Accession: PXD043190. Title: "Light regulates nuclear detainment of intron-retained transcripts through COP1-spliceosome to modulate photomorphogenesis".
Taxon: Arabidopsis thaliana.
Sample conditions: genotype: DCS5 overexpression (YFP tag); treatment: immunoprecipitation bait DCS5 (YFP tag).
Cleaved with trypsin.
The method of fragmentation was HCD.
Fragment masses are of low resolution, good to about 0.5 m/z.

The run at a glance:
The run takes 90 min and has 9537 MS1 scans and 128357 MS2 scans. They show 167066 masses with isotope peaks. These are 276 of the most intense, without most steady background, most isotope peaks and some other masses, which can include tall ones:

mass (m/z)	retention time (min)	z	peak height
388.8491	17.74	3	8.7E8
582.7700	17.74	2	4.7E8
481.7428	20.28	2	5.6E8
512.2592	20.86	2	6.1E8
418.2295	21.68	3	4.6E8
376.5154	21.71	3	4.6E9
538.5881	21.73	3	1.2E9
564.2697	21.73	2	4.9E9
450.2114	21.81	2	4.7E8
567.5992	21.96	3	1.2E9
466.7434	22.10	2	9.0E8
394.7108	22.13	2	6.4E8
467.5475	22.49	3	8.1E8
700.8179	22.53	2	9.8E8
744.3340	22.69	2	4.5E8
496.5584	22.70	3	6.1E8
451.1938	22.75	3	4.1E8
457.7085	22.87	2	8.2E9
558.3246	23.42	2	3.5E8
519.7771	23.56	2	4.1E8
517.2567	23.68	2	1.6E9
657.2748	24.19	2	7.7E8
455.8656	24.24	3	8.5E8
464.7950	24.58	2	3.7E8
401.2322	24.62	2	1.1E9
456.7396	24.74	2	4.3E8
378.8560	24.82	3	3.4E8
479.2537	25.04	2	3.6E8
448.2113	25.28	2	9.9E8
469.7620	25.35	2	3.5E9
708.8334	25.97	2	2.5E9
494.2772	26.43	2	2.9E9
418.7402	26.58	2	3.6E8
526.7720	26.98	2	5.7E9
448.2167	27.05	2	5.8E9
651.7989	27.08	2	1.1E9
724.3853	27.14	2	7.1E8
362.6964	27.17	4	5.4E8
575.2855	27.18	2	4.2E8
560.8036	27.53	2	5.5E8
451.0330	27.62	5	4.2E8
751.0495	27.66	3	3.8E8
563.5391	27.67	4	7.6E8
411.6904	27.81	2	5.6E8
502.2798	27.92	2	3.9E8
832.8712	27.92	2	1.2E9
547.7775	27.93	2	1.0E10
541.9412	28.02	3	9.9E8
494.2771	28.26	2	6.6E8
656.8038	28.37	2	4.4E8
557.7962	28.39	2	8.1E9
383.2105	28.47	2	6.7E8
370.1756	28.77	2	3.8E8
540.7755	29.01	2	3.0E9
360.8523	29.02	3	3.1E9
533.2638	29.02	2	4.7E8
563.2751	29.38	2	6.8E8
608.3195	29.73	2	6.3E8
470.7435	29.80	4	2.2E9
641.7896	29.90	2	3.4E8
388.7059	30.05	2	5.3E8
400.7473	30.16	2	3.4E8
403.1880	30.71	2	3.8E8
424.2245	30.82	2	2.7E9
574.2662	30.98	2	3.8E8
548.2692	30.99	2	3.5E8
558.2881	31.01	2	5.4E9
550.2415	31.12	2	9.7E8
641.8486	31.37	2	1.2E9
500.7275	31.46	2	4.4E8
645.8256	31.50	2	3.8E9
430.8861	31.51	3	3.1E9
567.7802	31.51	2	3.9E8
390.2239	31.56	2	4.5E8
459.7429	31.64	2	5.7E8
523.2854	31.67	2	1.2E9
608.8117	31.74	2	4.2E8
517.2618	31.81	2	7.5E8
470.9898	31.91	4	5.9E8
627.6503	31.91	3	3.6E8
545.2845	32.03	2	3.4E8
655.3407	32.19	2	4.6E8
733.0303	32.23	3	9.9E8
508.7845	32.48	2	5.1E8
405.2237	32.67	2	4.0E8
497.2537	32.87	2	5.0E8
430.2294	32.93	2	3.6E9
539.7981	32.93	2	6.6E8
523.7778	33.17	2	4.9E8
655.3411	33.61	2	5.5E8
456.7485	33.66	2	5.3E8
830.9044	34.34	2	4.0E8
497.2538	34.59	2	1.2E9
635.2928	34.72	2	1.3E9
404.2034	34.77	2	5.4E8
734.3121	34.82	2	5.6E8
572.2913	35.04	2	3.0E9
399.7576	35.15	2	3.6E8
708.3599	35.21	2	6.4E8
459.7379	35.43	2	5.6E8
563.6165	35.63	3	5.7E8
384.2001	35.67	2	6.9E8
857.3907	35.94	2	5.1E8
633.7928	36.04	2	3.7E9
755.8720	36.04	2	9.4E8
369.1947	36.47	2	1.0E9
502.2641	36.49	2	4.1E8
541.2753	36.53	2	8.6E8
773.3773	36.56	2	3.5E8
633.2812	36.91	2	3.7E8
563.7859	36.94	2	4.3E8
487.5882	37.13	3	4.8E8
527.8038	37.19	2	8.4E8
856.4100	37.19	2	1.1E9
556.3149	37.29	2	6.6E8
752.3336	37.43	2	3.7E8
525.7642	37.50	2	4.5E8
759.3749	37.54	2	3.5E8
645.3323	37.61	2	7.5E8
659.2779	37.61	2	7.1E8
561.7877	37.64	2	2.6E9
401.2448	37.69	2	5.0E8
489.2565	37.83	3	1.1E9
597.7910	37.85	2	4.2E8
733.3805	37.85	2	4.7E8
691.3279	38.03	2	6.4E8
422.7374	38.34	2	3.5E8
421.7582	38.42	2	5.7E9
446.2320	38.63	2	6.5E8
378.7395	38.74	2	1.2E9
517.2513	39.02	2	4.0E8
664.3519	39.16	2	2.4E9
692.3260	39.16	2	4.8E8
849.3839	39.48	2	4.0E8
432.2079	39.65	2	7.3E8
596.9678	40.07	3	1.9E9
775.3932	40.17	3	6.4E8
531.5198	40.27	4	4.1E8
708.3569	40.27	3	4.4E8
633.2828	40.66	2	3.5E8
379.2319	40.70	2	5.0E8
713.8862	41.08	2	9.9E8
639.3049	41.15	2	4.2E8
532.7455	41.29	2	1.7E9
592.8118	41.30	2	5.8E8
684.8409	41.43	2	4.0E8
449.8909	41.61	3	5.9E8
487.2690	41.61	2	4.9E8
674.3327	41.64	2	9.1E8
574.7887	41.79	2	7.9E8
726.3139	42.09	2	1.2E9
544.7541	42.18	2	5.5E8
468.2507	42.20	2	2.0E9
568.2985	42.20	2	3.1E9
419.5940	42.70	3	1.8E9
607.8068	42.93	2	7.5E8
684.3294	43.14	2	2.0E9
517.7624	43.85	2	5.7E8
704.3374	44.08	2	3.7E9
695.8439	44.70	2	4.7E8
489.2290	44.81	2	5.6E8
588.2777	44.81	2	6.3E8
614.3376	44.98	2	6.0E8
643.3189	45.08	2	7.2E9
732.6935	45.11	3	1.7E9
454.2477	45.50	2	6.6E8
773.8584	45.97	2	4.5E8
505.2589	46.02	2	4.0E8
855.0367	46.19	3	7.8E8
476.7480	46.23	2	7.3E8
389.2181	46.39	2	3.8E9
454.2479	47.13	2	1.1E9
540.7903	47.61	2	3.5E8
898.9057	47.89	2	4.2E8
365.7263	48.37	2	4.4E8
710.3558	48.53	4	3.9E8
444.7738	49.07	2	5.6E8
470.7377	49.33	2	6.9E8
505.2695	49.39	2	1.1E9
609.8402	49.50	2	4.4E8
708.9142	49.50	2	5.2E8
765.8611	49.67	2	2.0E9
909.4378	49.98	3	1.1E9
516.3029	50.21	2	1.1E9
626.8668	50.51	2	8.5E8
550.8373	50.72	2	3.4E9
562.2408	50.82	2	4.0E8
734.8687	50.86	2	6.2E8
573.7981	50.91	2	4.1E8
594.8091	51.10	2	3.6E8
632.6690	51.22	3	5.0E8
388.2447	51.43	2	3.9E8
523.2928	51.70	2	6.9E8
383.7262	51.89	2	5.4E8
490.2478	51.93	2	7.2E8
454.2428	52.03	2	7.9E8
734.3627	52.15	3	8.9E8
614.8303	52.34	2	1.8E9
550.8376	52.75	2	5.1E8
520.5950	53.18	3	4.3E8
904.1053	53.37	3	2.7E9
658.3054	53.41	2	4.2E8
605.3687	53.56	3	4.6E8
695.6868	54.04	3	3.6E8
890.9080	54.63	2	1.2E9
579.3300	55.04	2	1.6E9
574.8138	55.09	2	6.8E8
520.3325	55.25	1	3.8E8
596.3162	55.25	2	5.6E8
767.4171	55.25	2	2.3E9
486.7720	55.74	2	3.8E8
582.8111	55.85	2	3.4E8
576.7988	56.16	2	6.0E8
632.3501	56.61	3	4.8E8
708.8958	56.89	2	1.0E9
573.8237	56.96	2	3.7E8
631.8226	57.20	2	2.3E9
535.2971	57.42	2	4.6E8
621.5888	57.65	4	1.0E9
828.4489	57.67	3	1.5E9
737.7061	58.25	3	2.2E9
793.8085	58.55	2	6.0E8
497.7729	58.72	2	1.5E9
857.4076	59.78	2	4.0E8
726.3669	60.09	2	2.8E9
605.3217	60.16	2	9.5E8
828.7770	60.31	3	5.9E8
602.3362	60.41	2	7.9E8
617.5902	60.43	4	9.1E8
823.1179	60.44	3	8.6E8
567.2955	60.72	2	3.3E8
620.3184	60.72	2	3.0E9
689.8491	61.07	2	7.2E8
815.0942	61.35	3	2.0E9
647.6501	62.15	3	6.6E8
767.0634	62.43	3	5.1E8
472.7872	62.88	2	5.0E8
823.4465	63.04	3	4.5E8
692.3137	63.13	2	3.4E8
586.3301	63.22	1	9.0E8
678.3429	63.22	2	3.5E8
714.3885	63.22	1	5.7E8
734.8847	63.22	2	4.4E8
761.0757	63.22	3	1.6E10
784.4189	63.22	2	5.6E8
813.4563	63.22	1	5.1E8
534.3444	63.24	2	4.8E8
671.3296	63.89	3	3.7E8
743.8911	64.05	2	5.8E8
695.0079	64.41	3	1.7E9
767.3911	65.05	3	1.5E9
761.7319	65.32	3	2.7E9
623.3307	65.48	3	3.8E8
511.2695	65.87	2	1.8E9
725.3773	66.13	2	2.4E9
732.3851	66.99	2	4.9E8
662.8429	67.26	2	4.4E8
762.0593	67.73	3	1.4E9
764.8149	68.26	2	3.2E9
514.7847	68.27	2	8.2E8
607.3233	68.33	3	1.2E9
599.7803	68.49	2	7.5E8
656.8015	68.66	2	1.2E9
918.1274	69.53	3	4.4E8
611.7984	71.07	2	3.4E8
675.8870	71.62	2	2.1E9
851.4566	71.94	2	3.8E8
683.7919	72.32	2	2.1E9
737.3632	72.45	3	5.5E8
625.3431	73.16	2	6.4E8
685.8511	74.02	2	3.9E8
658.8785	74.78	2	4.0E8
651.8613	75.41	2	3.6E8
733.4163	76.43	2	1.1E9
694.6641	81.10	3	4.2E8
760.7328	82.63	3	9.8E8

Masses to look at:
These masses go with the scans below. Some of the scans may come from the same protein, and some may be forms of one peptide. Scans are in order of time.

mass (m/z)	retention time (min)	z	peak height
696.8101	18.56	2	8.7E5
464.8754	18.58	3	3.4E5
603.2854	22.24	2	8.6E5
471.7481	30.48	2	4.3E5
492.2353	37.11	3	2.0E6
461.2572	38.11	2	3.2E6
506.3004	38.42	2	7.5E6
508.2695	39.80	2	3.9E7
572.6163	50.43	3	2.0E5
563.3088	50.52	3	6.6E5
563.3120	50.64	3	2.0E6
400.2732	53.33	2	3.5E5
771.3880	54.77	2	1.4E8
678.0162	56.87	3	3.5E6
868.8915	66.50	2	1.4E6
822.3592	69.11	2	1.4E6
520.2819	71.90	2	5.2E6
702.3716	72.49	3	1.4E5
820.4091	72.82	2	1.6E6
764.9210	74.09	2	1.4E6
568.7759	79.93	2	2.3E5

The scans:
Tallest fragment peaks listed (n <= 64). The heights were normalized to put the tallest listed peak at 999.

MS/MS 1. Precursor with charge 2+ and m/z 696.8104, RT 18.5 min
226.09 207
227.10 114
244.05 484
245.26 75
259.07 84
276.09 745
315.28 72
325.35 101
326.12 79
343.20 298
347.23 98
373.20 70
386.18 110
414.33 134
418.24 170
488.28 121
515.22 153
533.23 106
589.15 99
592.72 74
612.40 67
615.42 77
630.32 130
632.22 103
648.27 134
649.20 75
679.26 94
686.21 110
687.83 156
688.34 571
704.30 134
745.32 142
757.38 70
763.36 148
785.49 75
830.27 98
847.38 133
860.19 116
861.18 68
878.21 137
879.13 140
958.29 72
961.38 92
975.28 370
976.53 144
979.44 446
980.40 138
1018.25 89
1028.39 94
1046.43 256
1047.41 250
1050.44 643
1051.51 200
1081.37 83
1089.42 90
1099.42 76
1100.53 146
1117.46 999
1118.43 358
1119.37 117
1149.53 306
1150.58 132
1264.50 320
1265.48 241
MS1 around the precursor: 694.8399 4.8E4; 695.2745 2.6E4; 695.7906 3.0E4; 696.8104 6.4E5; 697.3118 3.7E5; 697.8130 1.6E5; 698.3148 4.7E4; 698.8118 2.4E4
Plausible peptides:
1) KDVATDDDDAAKE | 99%
Protein: Membrane steroid-binding protein 2 (MSBP2, Q9M2Z4)
Explained peaks:
276.09  y2+
347.23  y3+
418.24  y4+
533.23  y5+
648.27  y6+
763.36  y7+
878.21  y8+
979.44  y9+
1050.44  y10+
1149.53  y11+
1264.50  y12+
244.05  b2+
343.20  b3+
414.33  b4+
630.32  b6+
745.32  b7+
975.28  b9+
488.28  b9++
1046.43  b10+
1117.46  b11+
961.38  y9-H2O+
226.09  b2-H2O+
612.40  b6-H2O+
958.29  b9-NH3+
1028.39  b10-H2O+
1099.42  b11-H2O+
1100.53  b11-NH3+
315.28  a3+
386.18  a4+
515.22  b5+ or y5-H2O+
687.83  prec-H2O++
649.20  y6+ isotope
980.40  y9+ isotope
1051.51  y10+ isotope
1118.43  b11+ isotope
1150.58  y11+ isotope
1265.48  y12+ isotope

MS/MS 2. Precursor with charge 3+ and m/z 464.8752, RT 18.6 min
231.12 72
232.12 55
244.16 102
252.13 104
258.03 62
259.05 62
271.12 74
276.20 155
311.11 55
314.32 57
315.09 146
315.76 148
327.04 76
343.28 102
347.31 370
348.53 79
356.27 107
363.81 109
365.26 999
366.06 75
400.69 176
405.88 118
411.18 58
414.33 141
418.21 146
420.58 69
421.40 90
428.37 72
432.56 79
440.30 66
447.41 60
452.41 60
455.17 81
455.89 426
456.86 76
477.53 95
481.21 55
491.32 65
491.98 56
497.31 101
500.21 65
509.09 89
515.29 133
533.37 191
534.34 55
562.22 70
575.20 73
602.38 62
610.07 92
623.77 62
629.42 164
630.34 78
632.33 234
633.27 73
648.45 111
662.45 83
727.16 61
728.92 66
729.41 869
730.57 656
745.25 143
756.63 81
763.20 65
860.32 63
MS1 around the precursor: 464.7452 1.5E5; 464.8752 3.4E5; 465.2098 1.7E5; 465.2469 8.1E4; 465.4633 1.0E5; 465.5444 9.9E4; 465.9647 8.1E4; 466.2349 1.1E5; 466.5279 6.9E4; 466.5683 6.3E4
The same neutral mass as scan 1, in a different charge state and at about the same time. The peaks in common include scan 1's b3+, b4+, b7+, y2+, y3+, y4+, y5+ and y6+.
Plausible peptides:
1) KDVATDDDDAAKE | 99%
Protein: Membrane steroid-binding protein 2 (MSBP2, Q9M2Z4)
Explained peaks:
276.20  y2+
347.31  y3+
418.21  y4+
533.37  y5+
648.45  y6+
244.16  b2+
343.28  b3+
414.33  b4+
745.25  b7+
497.31  b5-H2O+
315.76  b6++ or y6-H2O++
515.29  b5+ or y5-H2O+
534.34  y5+ isotope

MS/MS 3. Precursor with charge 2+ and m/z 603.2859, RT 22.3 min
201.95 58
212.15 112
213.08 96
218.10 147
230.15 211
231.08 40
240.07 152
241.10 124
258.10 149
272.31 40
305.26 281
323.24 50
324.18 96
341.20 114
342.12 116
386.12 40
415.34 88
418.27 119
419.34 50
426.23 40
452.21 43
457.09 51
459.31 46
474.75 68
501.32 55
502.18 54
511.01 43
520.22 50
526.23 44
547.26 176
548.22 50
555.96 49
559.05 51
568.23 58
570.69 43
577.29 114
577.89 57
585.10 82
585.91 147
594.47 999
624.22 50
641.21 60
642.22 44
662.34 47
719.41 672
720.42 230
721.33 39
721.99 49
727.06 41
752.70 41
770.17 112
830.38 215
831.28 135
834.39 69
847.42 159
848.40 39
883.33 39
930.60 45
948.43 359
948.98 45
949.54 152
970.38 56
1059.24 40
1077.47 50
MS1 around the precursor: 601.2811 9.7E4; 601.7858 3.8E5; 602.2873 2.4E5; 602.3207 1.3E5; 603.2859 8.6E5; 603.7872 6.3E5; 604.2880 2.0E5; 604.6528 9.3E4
Plausible peptides:
1) QETQGDEISAK | 99%
Protein: Nuclear pore complex protein NUP50B (NUP50B, Q9LW88)
Explained peaks:
218.10  y2+
305.26  y3+
418.27  y4+
547.26  y5+
662.34  y6+
719.41  y7+
847.42  y8+
948.43  y9+
474.75  y9++
1077.47  y10+
258.10  b2+
830.38  y8-NH3+
415.34  y8-H2O++
240.07  b2-H2O+
341.20  b3-H2O+
342.12  b3-NH3+
526.23  b5-H2O+
641.21  b6-H2O+
883.33  b8-H2O+
970.38  b9-H2O+
230.15  a2+
459.31  a4+
594.47  prec-H2O++
548.22  y5+ isotope
720.42  y7+ isotope
831.28  y8-NH3+ isotope
848.40  y8+ isotope

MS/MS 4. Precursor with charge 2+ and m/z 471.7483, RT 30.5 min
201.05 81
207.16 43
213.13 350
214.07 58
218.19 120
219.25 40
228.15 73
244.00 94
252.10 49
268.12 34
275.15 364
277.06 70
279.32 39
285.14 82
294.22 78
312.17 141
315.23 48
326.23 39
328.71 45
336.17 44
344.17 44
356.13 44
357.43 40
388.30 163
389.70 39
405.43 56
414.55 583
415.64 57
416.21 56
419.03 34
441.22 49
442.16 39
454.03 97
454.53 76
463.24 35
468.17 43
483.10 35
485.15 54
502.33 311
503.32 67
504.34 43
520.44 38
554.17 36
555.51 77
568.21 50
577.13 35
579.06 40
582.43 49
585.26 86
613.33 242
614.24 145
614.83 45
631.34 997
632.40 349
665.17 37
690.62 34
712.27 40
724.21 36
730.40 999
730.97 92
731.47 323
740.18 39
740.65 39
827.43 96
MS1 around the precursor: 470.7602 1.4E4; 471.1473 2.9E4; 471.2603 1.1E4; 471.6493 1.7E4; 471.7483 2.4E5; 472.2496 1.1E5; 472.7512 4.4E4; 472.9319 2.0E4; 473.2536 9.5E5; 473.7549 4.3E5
Plausible peptides:
1) DPVENIGAK | 99%
Protein: Chaperonin 60 subunit beta 1, chloroplastic (CPN60B1, P21240) (or a close relative)
Explained peaks:
218.19  y2+
275.15  y3+
388.30  y4+
502.33  y5+
631.34  y6+
730.40  y7+
827.43  y8+
414.55  y8++
213.13  b2+
312.17  b3+
441.22  b4+
201.05  y2-NH3+
613.33  y6-H2O+
294.22  b3-H2O+
503.32  y5+ isotope
632.40  y6+ isotope

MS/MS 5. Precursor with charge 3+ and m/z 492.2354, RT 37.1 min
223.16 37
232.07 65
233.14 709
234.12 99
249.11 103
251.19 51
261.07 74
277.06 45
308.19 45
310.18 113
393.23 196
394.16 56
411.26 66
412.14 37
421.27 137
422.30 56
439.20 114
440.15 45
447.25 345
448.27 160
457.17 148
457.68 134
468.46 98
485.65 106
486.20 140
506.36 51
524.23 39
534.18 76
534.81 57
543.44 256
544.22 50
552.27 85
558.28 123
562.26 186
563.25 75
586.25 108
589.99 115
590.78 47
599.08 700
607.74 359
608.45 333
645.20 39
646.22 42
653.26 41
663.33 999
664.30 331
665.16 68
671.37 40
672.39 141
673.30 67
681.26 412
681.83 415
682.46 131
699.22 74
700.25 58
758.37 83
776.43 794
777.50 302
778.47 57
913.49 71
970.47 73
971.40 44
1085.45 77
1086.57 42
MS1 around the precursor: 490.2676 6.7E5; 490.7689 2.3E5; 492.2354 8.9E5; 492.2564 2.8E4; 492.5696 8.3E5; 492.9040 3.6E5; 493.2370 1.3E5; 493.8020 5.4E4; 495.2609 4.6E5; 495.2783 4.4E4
Plausible peptides:
1) LFEDGHLTDSQGR | 99%
Protein: Chaperone protein ClpD, chloroplastic (CLPD, P42762)
Explained peaks:
232.07  y2+
447.25  y4+
663.33  y6+
776.43  y7+
970.47  y9+
485.65  y9++
1085.45  y10+
543.44  y10++
607.74  y11++
681.26  y12++
261.07  b2+
699.22  b6+
558.28  b10++
758.37  y7-H2O+
672.39  y12-H2O++
233.14  a2+
457.17  y8++ or b8++
562.26  y5+ or b5+
664.30  y6+ isotope
777.50  y7+ isotope
971.40  y9+ isotope
1086.57  y10+ isotope

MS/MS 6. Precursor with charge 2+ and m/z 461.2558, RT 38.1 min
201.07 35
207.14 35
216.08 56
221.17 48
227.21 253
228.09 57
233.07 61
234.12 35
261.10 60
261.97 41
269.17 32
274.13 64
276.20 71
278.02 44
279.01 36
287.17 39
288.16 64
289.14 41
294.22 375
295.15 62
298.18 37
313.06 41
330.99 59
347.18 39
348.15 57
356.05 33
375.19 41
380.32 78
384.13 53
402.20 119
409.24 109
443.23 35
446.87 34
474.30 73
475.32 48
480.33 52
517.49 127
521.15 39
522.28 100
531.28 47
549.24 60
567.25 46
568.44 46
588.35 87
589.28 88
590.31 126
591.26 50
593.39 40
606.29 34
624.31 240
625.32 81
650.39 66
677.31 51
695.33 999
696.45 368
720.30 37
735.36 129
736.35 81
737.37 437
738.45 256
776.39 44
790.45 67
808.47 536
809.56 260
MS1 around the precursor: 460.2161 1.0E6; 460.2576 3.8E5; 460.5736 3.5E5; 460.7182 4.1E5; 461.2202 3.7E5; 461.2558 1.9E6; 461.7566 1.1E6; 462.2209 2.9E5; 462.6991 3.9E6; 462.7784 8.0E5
Plausible peptides:
1) ILAGSADFK | 99%
Protein: Eukaryotic peptide chain release factor subunit 1-2 (ERF1-2, Q9LPV8) (or a close relative)
Explained peaks:
294.22  y2+
409.24  y3+
480.33  y4+
567.25  y5+
624.31  y6+
695.33  y7+
808.47  y8+
227.21  b2+
298.18  b3+
276.20  y2-H2O+
606.29  y6-H2O+
677.31  y7-H2O+
790.45  y8-H2O+
625.32  y6+ isotope
696.45  y7+ isotope
809.56  y8+ isotope

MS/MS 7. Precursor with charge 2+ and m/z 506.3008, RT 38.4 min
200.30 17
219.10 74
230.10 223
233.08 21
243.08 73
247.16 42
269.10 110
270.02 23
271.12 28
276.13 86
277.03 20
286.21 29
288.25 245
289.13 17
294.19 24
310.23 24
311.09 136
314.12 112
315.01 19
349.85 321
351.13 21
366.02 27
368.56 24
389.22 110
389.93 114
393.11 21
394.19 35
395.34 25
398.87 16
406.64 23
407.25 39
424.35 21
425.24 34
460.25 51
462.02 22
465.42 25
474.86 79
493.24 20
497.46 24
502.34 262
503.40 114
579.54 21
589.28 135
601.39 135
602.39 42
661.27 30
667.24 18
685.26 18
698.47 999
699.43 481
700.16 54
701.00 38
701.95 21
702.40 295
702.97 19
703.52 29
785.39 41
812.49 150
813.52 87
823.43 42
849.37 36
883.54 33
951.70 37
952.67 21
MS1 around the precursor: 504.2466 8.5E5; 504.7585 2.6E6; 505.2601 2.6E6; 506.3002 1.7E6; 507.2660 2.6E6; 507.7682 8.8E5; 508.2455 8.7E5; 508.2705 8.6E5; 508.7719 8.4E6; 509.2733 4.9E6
Plausible peptides:
1) AGANPVLITR | 99%
Protein: Chaperonin 60 subunit beta 1, chloroplastic (CPN60B1, P21240) (or a close relative)
Explained peaks:
276.13  y2+
389.22  y3+
502.34  y4+
601.39  y5+
698.47  y6+
349.85  y6++
812.49  y7+
883.54  y8+
314.12  b4+
393.11  b5-H2O+
394.19  b5-NH3+
493.24  b6-NH3+
286.21  a4+
503.40  y4+ isotope
602.39  y5+ isotope
699.43  y6+ isotope
813.52  y7+ isotope

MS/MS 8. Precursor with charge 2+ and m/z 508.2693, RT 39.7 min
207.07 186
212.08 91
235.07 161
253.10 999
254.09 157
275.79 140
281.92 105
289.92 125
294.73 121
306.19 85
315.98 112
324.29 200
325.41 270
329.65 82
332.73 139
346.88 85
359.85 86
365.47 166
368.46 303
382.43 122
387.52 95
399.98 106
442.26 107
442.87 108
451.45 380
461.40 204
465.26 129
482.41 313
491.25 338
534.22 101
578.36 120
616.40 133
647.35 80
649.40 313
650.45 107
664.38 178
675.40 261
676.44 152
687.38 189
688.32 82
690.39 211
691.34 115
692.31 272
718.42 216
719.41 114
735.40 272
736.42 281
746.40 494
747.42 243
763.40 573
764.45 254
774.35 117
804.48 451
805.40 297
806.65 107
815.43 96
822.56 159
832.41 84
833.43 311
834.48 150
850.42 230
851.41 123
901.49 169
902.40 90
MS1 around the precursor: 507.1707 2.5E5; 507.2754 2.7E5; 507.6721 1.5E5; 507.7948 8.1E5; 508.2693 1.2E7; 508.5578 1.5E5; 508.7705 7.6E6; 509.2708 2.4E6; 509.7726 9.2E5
Plausible peptides: not identified

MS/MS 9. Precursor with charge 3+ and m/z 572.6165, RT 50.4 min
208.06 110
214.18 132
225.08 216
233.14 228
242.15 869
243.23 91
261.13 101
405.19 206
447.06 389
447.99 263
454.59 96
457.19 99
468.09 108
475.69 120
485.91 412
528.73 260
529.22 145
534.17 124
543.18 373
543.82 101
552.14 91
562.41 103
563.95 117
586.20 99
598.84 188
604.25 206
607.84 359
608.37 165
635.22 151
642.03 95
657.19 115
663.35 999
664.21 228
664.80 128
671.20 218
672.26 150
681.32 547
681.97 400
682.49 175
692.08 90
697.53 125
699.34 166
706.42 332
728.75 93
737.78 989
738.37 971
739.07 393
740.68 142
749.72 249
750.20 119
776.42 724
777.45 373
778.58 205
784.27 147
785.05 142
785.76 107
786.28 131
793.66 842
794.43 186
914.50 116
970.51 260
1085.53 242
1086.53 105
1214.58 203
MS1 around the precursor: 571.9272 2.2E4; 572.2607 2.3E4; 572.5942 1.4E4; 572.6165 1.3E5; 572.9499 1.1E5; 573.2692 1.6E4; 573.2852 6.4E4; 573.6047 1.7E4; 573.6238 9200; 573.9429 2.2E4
Against scan 5, this peptide measures about 241.14 Da heavier. Recurring here: that scan's y6+, y7+, y9+, y9++, y10+, y10++, y11++ and y12++.
Plausible peptides:
1) LQLFEDGHLTDSQGR | 99%
Protein: Chaperone protein ClpD, chloroplastic (CLPD, P42762)
Explained peaks:
447.06  y4+
562.41  y5+
663.35  y6+
776.42  y7+
457.19  y8++
970.51  y9+
485.91  y9++
1085.53  y10+
543.18  y10++
1214.58  y11+
607.84  y11++
681.32  y12++
737.78  y13++
242.15  b2+
635.22  b11++
598.84  y11-H2O++
214.18  a2+ or y2-H2O+
664.21  y6+ isotope
777.45  y7+ isotope
1086.53  y10+ isotope

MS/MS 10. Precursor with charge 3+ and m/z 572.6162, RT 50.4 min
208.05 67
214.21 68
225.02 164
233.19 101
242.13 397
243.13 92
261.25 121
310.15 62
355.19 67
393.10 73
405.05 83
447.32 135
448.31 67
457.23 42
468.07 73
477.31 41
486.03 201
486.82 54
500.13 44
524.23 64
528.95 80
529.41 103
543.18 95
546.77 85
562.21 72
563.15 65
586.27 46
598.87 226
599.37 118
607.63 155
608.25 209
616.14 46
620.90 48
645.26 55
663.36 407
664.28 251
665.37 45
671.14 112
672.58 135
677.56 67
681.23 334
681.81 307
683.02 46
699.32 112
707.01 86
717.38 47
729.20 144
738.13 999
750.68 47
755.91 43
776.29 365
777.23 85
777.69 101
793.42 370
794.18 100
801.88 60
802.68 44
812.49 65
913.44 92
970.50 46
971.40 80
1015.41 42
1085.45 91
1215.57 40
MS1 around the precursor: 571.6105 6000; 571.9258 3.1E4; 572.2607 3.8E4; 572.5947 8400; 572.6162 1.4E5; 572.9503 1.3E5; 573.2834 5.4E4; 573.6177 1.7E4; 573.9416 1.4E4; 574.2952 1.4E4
The same precursor as scan 9 and at about the same time. Recurring here: that scan's y8++, y9+, y9++, y10+, y10++, y11++, y12++ and y13++.
Plausible peptides:
1) LQLFEDGHLTDSQGR | 99%
Protein: Chaperone protein ClpD, chloroplastic (CLPD, P42762)
Explained peaks:
447.32  y4+
562.21  y5+
663.36  y6+
776.29  y7+
913.44  y8+
457.23  y8++
970.50  y9+
486.03  y9++
1085.45  y10+
543.18  y10++
608.25  y11++
681.23  y12++
738.13  y13++
801.88  y14++
242.13  b2+
355.19  b3+
645.26  y6-H2O+
598.87  y11-H2O++
225.02  b2-NH3+
777.23  y7+ isotope

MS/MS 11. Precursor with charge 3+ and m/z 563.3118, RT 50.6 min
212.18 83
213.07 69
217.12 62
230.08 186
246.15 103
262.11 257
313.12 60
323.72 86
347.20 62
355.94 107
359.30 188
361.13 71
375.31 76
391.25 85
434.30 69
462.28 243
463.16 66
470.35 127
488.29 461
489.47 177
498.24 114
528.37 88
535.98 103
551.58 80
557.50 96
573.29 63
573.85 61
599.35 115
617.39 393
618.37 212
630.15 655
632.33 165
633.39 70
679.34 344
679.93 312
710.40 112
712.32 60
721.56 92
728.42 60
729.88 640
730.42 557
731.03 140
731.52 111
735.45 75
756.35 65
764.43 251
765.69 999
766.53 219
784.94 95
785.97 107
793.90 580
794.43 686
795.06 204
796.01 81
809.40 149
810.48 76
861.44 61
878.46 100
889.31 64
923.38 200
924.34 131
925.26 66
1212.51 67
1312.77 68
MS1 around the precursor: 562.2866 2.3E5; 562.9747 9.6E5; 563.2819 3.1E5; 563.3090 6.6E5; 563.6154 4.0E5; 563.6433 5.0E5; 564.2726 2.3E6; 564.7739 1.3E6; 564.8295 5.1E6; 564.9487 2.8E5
Plausible peptides:
1) TGATVIREEVGLSLDK | 99%
Protein: Chaperonin 60 subunit beta 1, chloroplastic (CPN60B1, P21240) (or a close relative)
Explained peaks:
262.11  y2+
375.31  y3+
462.28  y4+
632.33  y6+
573.29  y10++
630.15  y11++
679.34  y12++
729.88  y13++
765.69  y14++
794.43  y15++
230.08  b3+
784.94  y15-H2O++
212.18  b3-H2O+
313.12  b4-H2O+
470.35  b9-H2O++
463.16  y4+ isotope
633.39  y6+ isotope

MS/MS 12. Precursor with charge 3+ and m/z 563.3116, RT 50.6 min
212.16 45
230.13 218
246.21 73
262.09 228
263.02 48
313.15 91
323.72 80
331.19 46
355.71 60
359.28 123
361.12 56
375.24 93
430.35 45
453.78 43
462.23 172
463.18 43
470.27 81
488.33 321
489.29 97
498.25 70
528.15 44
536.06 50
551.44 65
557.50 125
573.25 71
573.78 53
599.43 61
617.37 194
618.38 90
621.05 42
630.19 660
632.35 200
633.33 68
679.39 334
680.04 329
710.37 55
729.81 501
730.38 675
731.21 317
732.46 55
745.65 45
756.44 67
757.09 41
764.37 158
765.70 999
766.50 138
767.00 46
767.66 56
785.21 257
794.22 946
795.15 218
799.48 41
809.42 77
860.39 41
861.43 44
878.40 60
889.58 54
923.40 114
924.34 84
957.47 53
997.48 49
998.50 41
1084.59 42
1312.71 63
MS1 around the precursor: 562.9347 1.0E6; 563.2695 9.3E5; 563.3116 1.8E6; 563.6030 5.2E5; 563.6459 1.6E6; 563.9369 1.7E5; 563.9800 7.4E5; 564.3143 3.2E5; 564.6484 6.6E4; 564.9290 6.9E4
Same precursor as scan 11 and at about the same time. The peaks in common include scan 11's y3+, y4+, y6+, y10++, y11++, y12++, y14++ and y15++.
Plausible peptides:
1) TGATVIREEVGLSLDK | 99%
Protein: Chaperonin 60 subunit beta 1, chloroplastic (CPN60B1, P21240) (or a close relative)
Explained peaks:
262.09  y2+
375.24  y3+
462.23  y4+
632.35  y6+
860.39  y8+
573.25  y10++
630.19  y11++
679.39  y12++
730.38  y13++
765.70  y14++
794.22  y15++
230.13  b3+
331.19  b4+
430.35  b5+
957.47  b9+
756.44  y14-H2O++
212.16  b3-H2O+
313.15  b4-H2O+
470.27  b9-H2O++
463.18  y4+ isotope
633.33  y6+ isotope

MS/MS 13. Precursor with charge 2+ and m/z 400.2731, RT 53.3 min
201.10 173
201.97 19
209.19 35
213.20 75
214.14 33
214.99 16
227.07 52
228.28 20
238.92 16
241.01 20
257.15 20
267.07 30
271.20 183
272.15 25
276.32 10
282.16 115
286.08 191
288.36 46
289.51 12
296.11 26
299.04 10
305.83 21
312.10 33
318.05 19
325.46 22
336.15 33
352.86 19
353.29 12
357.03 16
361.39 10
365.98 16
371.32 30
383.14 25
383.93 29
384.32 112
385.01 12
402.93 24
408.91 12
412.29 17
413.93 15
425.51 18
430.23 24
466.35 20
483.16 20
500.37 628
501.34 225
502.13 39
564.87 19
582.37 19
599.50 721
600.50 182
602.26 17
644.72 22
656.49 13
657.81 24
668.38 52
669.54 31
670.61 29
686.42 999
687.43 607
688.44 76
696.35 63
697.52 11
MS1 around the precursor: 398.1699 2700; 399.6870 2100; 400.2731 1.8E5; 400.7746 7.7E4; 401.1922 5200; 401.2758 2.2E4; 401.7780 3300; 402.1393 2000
Plausible peptides:
1) LSVVILR | 35%
2) ISVVLLR | 35%
3) other | 30%
The sequence fits with Ile and with Leu.
Protein: Receptor-like protein 45 (RLP45, F4J9A8) (or a close relative), if the peptide is right
Explained peaks, taking the likeliest candidate:
500.37  y4+
599.50  y5+
686.42  y6+
201.10  b2+
271.20  y2-NH3+
384.32  y3-NH3+
668.38  y6-H2O+
282.16  b3-H2O+
371.32  a4+
501.34  y4+ isotope
600.50  y5+ isotope

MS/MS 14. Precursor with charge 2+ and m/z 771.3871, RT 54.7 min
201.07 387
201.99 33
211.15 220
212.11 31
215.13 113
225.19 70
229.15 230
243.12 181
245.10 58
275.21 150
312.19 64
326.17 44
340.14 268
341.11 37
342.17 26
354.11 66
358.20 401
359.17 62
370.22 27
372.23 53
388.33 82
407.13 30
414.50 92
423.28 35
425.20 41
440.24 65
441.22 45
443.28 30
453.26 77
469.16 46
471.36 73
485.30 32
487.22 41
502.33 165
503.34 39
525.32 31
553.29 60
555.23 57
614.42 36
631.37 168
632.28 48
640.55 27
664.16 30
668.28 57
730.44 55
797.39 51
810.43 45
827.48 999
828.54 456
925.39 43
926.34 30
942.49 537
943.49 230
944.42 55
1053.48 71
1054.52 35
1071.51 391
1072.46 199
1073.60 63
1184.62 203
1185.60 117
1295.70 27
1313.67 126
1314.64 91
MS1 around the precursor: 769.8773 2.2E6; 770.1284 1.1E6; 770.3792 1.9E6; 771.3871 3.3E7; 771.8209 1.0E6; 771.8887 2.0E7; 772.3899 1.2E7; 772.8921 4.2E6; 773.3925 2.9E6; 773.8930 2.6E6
Relative to scan 4, the neutral mass is about 599.28 Da heavier. Recurring here: that scan's y3+, y4+, y5+, y6+, y7+, y8+ and y8++.
Plausible peptides:
1) EVELEDPVENIGAK | 99%
Protein: Chaperonin 60 subunit beta 1, chloroplastic (CPN60B1, P21240) (or a close relative)
Explained peaks:
275.21  y3+
388.33  y4+
502.33  y5+
631.37  y6+
730.44  y7+
827.48  y8+
414.50  y8++
942.49  y9+
1071.51  y10+
1184.62  y11+
1313.67  y12+
229.15  b2+
358.20  b3+
471.36  b4+
370.22  y4-H2O+
485.30  y5-NH3+
614.42  y6-NH3+
810.43  y8-NH3+
925.39  y9-NH3+
1053.48  y10-H2O+
1295.70  y12-H2O+
211.15  b2-H2O+
340.14  b3-H2O+
453.26  b4-H2O+
201.07  a2+
443.28  a4+
359.17  b3+ isotope
503.34  y5+ isotope
632.28  y6+ isotope
828.54  y8+ isotope
926.34  y9-NH3+ isotope
943.49  y9+ isotope
1072.46  y10+ isotope
1185.60  y11+ isotope
1314.64  y12+ isotope

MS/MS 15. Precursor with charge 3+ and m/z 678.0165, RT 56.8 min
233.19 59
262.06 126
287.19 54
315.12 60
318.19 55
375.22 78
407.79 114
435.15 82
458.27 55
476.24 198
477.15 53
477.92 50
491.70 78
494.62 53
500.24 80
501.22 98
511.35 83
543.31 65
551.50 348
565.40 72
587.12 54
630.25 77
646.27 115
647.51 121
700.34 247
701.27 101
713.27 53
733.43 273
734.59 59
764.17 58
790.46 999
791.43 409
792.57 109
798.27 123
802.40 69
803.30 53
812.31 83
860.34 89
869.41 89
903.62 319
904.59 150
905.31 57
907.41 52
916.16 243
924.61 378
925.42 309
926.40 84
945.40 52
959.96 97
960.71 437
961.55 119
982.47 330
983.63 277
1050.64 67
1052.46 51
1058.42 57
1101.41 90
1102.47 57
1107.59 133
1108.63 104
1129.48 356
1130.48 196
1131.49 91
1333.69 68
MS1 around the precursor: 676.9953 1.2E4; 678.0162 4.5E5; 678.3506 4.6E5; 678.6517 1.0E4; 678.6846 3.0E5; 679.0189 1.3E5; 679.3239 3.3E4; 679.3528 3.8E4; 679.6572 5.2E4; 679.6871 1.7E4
Plausible peptides:
1) IAEDRDPQGFLGSGITIDK | 99%
Protein: Chaperone protein ClpD, chloroplastic (CLPD, P42762)
Explained peaks:
262.06  y2+
375.22  y3+
476.24  y4+
646.27  y6+
733.43  y7+
790.46  y8+
903.62  y9+
1050.64  y10+
1107.59  y11+
802.40  y15++
860.34  y16++
924.61  y17++
959.96  y18++
700.34  b6+
982.47  b9+
491.70  b9++
1129.48  b10+
565.40  b10++
458.27  y4-H2O+
907.41  b8-H2O+
477.15  y4+ isotope
701.27  b6+ isotope
734.59  y7+ isotope
791.43  y8+ isotope
904.59  y9+ isotope
1108.63  y11+ isotope
1130.48  b10+ isotope

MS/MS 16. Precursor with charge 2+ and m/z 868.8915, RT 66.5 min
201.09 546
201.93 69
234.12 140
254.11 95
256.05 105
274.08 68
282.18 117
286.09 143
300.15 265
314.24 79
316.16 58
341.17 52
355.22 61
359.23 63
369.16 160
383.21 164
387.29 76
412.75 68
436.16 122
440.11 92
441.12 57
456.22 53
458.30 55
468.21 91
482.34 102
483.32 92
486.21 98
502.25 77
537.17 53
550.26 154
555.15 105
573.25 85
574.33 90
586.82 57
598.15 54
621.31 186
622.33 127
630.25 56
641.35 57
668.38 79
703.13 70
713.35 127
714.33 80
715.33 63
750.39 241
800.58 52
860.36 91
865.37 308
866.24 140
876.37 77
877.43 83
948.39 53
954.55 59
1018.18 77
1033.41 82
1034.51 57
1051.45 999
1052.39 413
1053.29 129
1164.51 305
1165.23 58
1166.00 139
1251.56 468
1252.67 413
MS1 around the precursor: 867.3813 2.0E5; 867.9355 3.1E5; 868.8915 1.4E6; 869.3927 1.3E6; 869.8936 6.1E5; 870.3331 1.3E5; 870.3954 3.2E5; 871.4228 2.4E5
Plausible peptides:
1) EAVWSIWDEANSDSK | 99%
Protein: Chaperone protein ClpD, chloroplastic (CLPD, P42762)
Explained peaks:
234.12  y2+
436.16  y4+
550.26  y5+
621.31  y6+
750.39  y7+
865.37  y8+
1051.45  y9+
1164.51  y10+
1251.56  y11+
201.09  b2+
300.15  b3+
486.21  b4+
573.25  b5+
1033.41  y9-H2O+
282.18  b3-H2O+
468.21  b4-H2O+
555.15  b5-H2O+
668.38  b6-H2O+
458.30  a4+
866.24  y8+ isotope
1052.39  y9+ isotope
1252.67  y11+ isotope

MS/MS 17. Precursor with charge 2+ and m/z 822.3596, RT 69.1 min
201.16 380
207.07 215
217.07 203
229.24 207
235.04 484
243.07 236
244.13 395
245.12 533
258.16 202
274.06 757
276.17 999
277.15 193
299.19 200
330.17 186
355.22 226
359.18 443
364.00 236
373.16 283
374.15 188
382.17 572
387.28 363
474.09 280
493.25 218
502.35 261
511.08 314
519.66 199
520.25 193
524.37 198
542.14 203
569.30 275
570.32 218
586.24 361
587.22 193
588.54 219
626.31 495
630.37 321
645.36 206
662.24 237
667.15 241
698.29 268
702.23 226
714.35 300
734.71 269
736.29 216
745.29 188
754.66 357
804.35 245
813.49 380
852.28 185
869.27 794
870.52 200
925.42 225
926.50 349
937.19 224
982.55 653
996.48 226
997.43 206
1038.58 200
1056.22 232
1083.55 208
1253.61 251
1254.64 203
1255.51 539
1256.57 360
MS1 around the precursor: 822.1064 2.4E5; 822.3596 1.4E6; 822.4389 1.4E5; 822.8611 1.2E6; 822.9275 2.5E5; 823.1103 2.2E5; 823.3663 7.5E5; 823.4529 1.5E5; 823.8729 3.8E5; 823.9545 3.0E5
Plausible peptides:
1) M[Oxidation]SFEDQDLTGDISGL | 99%
Protein: Membrane steroid-binding protein 2 (MSBP2, Q9M2Z4)
Explained peaks:
276.17  y3+
662.24  y7+
235.04  b2+
382.17  b3+
511.08  b4+
626.31  b5+
869.27  b7+
982.55  b8+
1083.55  b9+
1255.51  b11+
258.16  y3-H2O+
217.07  b2-H2O+
493.25  b4-H2O+
736.29  b6-H2O+
852.28  b7-NH3+
207.07  a2+
813.49  prec-H2O++
1256.57  b11+ isotope

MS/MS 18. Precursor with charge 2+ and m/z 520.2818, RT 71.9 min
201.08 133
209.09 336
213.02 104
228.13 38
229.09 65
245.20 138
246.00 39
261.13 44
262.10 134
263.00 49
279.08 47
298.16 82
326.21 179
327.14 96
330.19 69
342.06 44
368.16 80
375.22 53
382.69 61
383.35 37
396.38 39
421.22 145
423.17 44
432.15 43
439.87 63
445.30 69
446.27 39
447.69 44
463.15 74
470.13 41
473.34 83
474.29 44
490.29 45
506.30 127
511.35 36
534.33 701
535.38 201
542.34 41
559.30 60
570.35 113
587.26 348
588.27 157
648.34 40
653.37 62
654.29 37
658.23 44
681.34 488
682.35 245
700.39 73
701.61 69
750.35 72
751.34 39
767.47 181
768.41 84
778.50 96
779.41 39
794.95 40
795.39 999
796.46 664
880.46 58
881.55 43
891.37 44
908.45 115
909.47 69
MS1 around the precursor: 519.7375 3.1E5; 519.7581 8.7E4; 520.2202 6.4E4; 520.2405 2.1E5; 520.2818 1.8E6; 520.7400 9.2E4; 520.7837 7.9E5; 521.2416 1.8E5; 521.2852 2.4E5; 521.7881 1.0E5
Plausible peptides:
1) AHPDIFNIL | 99%
Protein: Chaperone protein ClpD, chloroplastic (CLPD, P42762)
Explained peaks:
245.20  y2+
506.30  y4+
209.09  b2+
421.22  b4+
534.33  b5+
681.34  b6+
795.39  b7+
908.45  b8+
891.37  b8-NH3+
653.37  a6+
880.46  a8+
535.38  b5+ isotope
682.35  b6+ isotope
796.46  b7+ isotope
909.47  b8+ isotope

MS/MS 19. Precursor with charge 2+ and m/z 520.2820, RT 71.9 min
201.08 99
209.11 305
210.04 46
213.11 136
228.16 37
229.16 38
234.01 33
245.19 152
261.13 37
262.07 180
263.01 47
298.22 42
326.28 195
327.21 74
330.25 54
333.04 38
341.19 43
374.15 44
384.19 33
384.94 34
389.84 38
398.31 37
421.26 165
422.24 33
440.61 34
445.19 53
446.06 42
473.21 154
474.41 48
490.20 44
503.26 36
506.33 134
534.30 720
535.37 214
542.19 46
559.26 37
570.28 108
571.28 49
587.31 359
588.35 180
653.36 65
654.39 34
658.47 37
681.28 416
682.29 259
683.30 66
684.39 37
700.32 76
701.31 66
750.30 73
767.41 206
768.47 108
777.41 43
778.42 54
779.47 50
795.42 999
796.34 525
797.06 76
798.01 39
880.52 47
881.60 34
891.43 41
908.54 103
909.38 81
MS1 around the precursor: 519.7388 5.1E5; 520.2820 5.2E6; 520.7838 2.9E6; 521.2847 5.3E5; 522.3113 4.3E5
Same precursor as scan 18 and at about the same time. Recurring here: scan 18's b2+, b4+, b5+, b6+, b7+, b8+, y2+ and y4+.
Plausible peptides:
1) AHPDIFNIL | 99%
Protein: Chaperone protein ClpD, chloroplastic (CLPD, P42762)
Explained peaks:
245.19  y2+
506.33  y4+
209.11  b2+
421.26  b4+
534.30  b5+
681.28  b6+
795.42  b7+
908.54  b8+
777.41  b7-H2O+
778.42  b7-NH3+
891.43  b8-NH3+
653.36  a6+
767.41  a7+
880.52  a8+
422.24  b4+ isotope
535.37  b5+ isotope
796.34  b7+ isotope

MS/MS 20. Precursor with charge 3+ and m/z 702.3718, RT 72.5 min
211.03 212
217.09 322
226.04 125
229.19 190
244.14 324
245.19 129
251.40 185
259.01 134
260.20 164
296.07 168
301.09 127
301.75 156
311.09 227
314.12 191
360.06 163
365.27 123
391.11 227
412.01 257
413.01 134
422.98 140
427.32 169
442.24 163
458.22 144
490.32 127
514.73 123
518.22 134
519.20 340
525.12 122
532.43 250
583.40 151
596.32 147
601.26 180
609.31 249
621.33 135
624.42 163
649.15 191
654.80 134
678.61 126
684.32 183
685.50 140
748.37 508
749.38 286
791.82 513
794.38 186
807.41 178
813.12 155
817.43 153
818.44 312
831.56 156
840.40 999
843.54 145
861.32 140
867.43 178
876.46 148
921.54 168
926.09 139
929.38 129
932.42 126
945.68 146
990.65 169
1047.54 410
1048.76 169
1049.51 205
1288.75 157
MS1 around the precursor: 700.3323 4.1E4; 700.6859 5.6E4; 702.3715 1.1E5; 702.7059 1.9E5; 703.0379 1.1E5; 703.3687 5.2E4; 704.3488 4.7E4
Plausible peptides:
1) SEPLPPPVQLGEITEEELK | 99%
Protein: Membrane steroid-binding protein 2 (MSBP2, Q9M2Z4)
Explained peaks:
260.20  y2+
518.22  y4+
748.37  y6+
861.32  y7+
990.65  y8+
1047.54  y9+
1288.75  y11+
791.82  y14++
840.40  y15++
217.09  b2+
314.12  b3+
427.32  b4+
621.33  b6+
817.43  b8+
794.38  b15++
843.54  y7-H2O+
296.07  b3-H2O+
749.38  y6+ isotope

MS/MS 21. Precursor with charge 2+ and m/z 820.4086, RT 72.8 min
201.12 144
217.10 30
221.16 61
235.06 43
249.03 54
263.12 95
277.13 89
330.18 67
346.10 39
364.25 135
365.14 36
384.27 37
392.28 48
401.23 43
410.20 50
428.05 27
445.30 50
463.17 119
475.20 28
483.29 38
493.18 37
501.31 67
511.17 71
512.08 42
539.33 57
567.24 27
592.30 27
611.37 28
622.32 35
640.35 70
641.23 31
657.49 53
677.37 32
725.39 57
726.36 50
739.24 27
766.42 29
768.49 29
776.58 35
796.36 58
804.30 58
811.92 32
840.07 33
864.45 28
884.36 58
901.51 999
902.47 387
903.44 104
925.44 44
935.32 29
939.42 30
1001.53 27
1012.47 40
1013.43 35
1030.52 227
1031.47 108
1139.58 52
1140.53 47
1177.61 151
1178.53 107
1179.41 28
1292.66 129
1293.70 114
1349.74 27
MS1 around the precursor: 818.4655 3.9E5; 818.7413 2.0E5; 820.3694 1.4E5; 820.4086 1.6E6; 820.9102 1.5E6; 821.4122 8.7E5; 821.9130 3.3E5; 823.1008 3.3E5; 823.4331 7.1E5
Plausible peptides:
1) VTFDFEPFRPINAS | 99%
Protein: Eukaryotic peptide chain release factor subunit 1-2 (ERF1-2, Q9LPV8)
Explained peaks:
501.31  y5+
657.49  y6+
901.51  y8+
1030.52  y9+
1177.61  y10+
1292.66  y11+
201.12  b2+
463.17  b4+
739.24  b6+
1139.58  b9+
1349.74  b11+
483.29  y5-H2O+
640.35  y6-NH3+
1012.47  y9-H2O+
330.18  b3-H2O+
445.30  b4-H2O+
592.30  b5-H2O+
641.23  y6-NH3+ isotope
902.47  y8+ isotope
1031.47  y9+ isotope
1140.53  b9+ isotope
1178.53  y10+ isotope
1293.70  y11+ isotope

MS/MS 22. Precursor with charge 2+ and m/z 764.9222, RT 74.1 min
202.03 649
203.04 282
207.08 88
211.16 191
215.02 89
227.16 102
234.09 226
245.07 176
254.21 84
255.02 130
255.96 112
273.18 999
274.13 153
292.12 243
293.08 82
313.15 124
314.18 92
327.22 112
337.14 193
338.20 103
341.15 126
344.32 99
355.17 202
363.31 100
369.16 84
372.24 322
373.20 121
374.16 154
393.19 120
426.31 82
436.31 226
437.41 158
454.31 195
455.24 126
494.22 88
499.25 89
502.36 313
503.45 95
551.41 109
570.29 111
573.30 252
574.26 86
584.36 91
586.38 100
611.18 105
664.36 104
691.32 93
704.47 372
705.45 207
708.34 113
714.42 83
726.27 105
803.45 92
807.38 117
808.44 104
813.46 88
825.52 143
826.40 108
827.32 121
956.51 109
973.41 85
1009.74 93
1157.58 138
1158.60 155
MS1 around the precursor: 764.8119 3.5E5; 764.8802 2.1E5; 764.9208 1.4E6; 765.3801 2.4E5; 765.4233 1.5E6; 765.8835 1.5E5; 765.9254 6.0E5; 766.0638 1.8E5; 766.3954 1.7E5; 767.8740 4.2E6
Plausible peptides:
1) NSAVPVGTVPIYQAL | 99%
Protein: Phosphomethylpyrimidine synthase, chloroplastic (THIC, O82392)
Explained peaks:
494.22  y4+
704.47  y6+
803.45  y7+
1157.58  y11+
202.03  b2+
273.18  b3+
372.24  b4+
825.52  b9+
355.17  b4-NH3+
551.41  b6-NH3+
708.34  b8-H2O+
245.07  a3+
344.32  a4+
705.45  y6+ isotope

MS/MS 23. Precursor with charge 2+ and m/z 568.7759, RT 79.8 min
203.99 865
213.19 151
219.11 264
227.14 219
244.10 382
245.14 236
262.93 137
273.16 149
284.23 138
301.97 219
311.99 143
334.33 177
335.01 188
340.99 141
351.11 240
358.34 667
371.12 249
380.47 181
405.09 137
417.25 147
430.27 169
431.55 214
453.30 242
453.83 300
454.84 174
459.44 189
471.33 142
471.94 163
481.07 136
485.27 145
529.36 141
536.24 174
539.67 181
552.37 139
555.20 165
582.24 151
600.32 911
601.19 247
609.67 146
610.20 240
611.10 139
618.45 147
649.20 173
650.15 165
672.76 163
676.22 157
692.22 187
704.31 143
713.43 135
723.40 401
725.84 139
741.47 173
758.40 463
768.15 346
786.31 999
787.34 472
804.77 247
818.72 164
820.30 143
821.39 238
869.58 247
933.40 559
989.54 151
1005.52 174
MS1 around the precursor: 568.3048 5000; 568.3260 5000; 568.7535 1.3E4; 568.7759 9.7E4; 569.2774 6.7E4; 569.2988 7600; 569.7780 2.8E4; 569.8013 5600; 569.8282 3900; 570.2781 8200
Plausible peptides:
1) M[Oxidation]PLLEWFAN | 99%
Protein: Eukaryotic peptide chain release factor subunit 1-2 (ERF1-2, Q9LPV8) (or a close relative)
Explained peaks:
203.99  y2+
351.11  y3+
989.54  y8+
358.34  b3+
471.33  b4+
600.32  b5+
786.31  b6+
933.40  b7+
649.20  y5-NH3+
227.14  b2-H2O+
453.30  b4-H2O+
582.24  b5-H2O+
601.19  b5+ isotope
787.34  b6+ isotope

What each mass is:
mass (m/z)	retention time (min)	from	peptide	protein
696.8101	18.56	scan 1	KDVATDDDDAAKE	MSBP2
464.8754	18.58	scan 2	KDVATDDDDAAKE	MSBP2
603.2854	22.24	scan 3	QETQGDEISAK	NUP50B
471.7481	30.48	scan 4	DPVENIGAK	CPN60B1 (or a close relative)
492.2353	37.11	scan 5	LFEDGHLTDSQGR	CLPD
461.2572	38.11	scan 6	ILAGSADFK	ERF1-2 (or a close relative)
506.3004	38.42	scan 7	AGANPVLITR	CPN60B1 (or a close relative)
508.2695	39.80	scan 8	unassigned	-
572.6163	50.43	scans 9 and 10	LQLFEDGHLTDSQGR	CLPD
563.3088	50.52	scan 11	TGATVIREEVGLSLDK	CPN60B1 (or a close relative)
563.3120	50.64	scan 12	TGATVIREEVGLSLDK	CPN60B1 (or a close relative)
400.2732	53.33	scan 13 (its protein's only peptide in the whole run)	LSVVILR (only a guess)	RLP45 (or a close relative), if the peptide is right (rests on one peptide)
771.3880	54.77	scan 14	EVELEDPVENIGAK	CPN60B1 (or a close relative)
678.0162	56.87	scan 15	IAEDRDPQGFLGSGITIDK	CLPD
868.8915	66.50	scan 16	EAVWSIWDEANSDSK	CLPD
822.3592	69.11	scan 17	M[Oxidation]SFEDQDLTGDISGL	MSBP2
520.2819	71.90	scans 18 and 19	AHPDIFNIL	CLPD
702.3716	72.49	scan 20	SEPLPPPVQLGEITEEELK	MSBP2
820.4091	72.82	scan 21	VTFDFEPFRPINAS	ERF1-2
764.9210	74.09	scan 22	NSAVPVGTVPIYQAL	THIC
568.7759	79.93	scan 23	M[Oxidation]PLLEWFAN	ERF1-2 (or a close relative)

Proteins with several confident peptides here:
- Scans 1, 2, 17 and 20: 3 peptides of Membrane steroid-binding protein 2 (MSBP2, Q9M2Z4). These scans cover residues 59-77, 127-141 and 221-233 of its 233 residues.
- Scans 4, 7, 11, 12 and 14: 4 peptides of Chaperonin 60 subunit beta 1, chloroplastic (CPN60B1, P21240). These scans cover residues 114-127, 164-173 and 350-365 of its 600 residues. Each could also come from a close relative.
- Scans 5, 9, 10, 15, 16, 18 and 19: 5 peptides of Chaperone protein ClpD, chloroplastic (CLPD, P42762). These scans cover residues 116-134, 137-151 and 741-764 of its 945 residues.
- Scans 6, 21 and 23: 3 peptides of Eukaryotic peptide chain release factor subunit 1-2 (ERF1-2, Q9LPV8). These scans cover residues 107-120, 224-232 and 371-379 of its 434 residues. 2 of the peptides could also come from a close relative.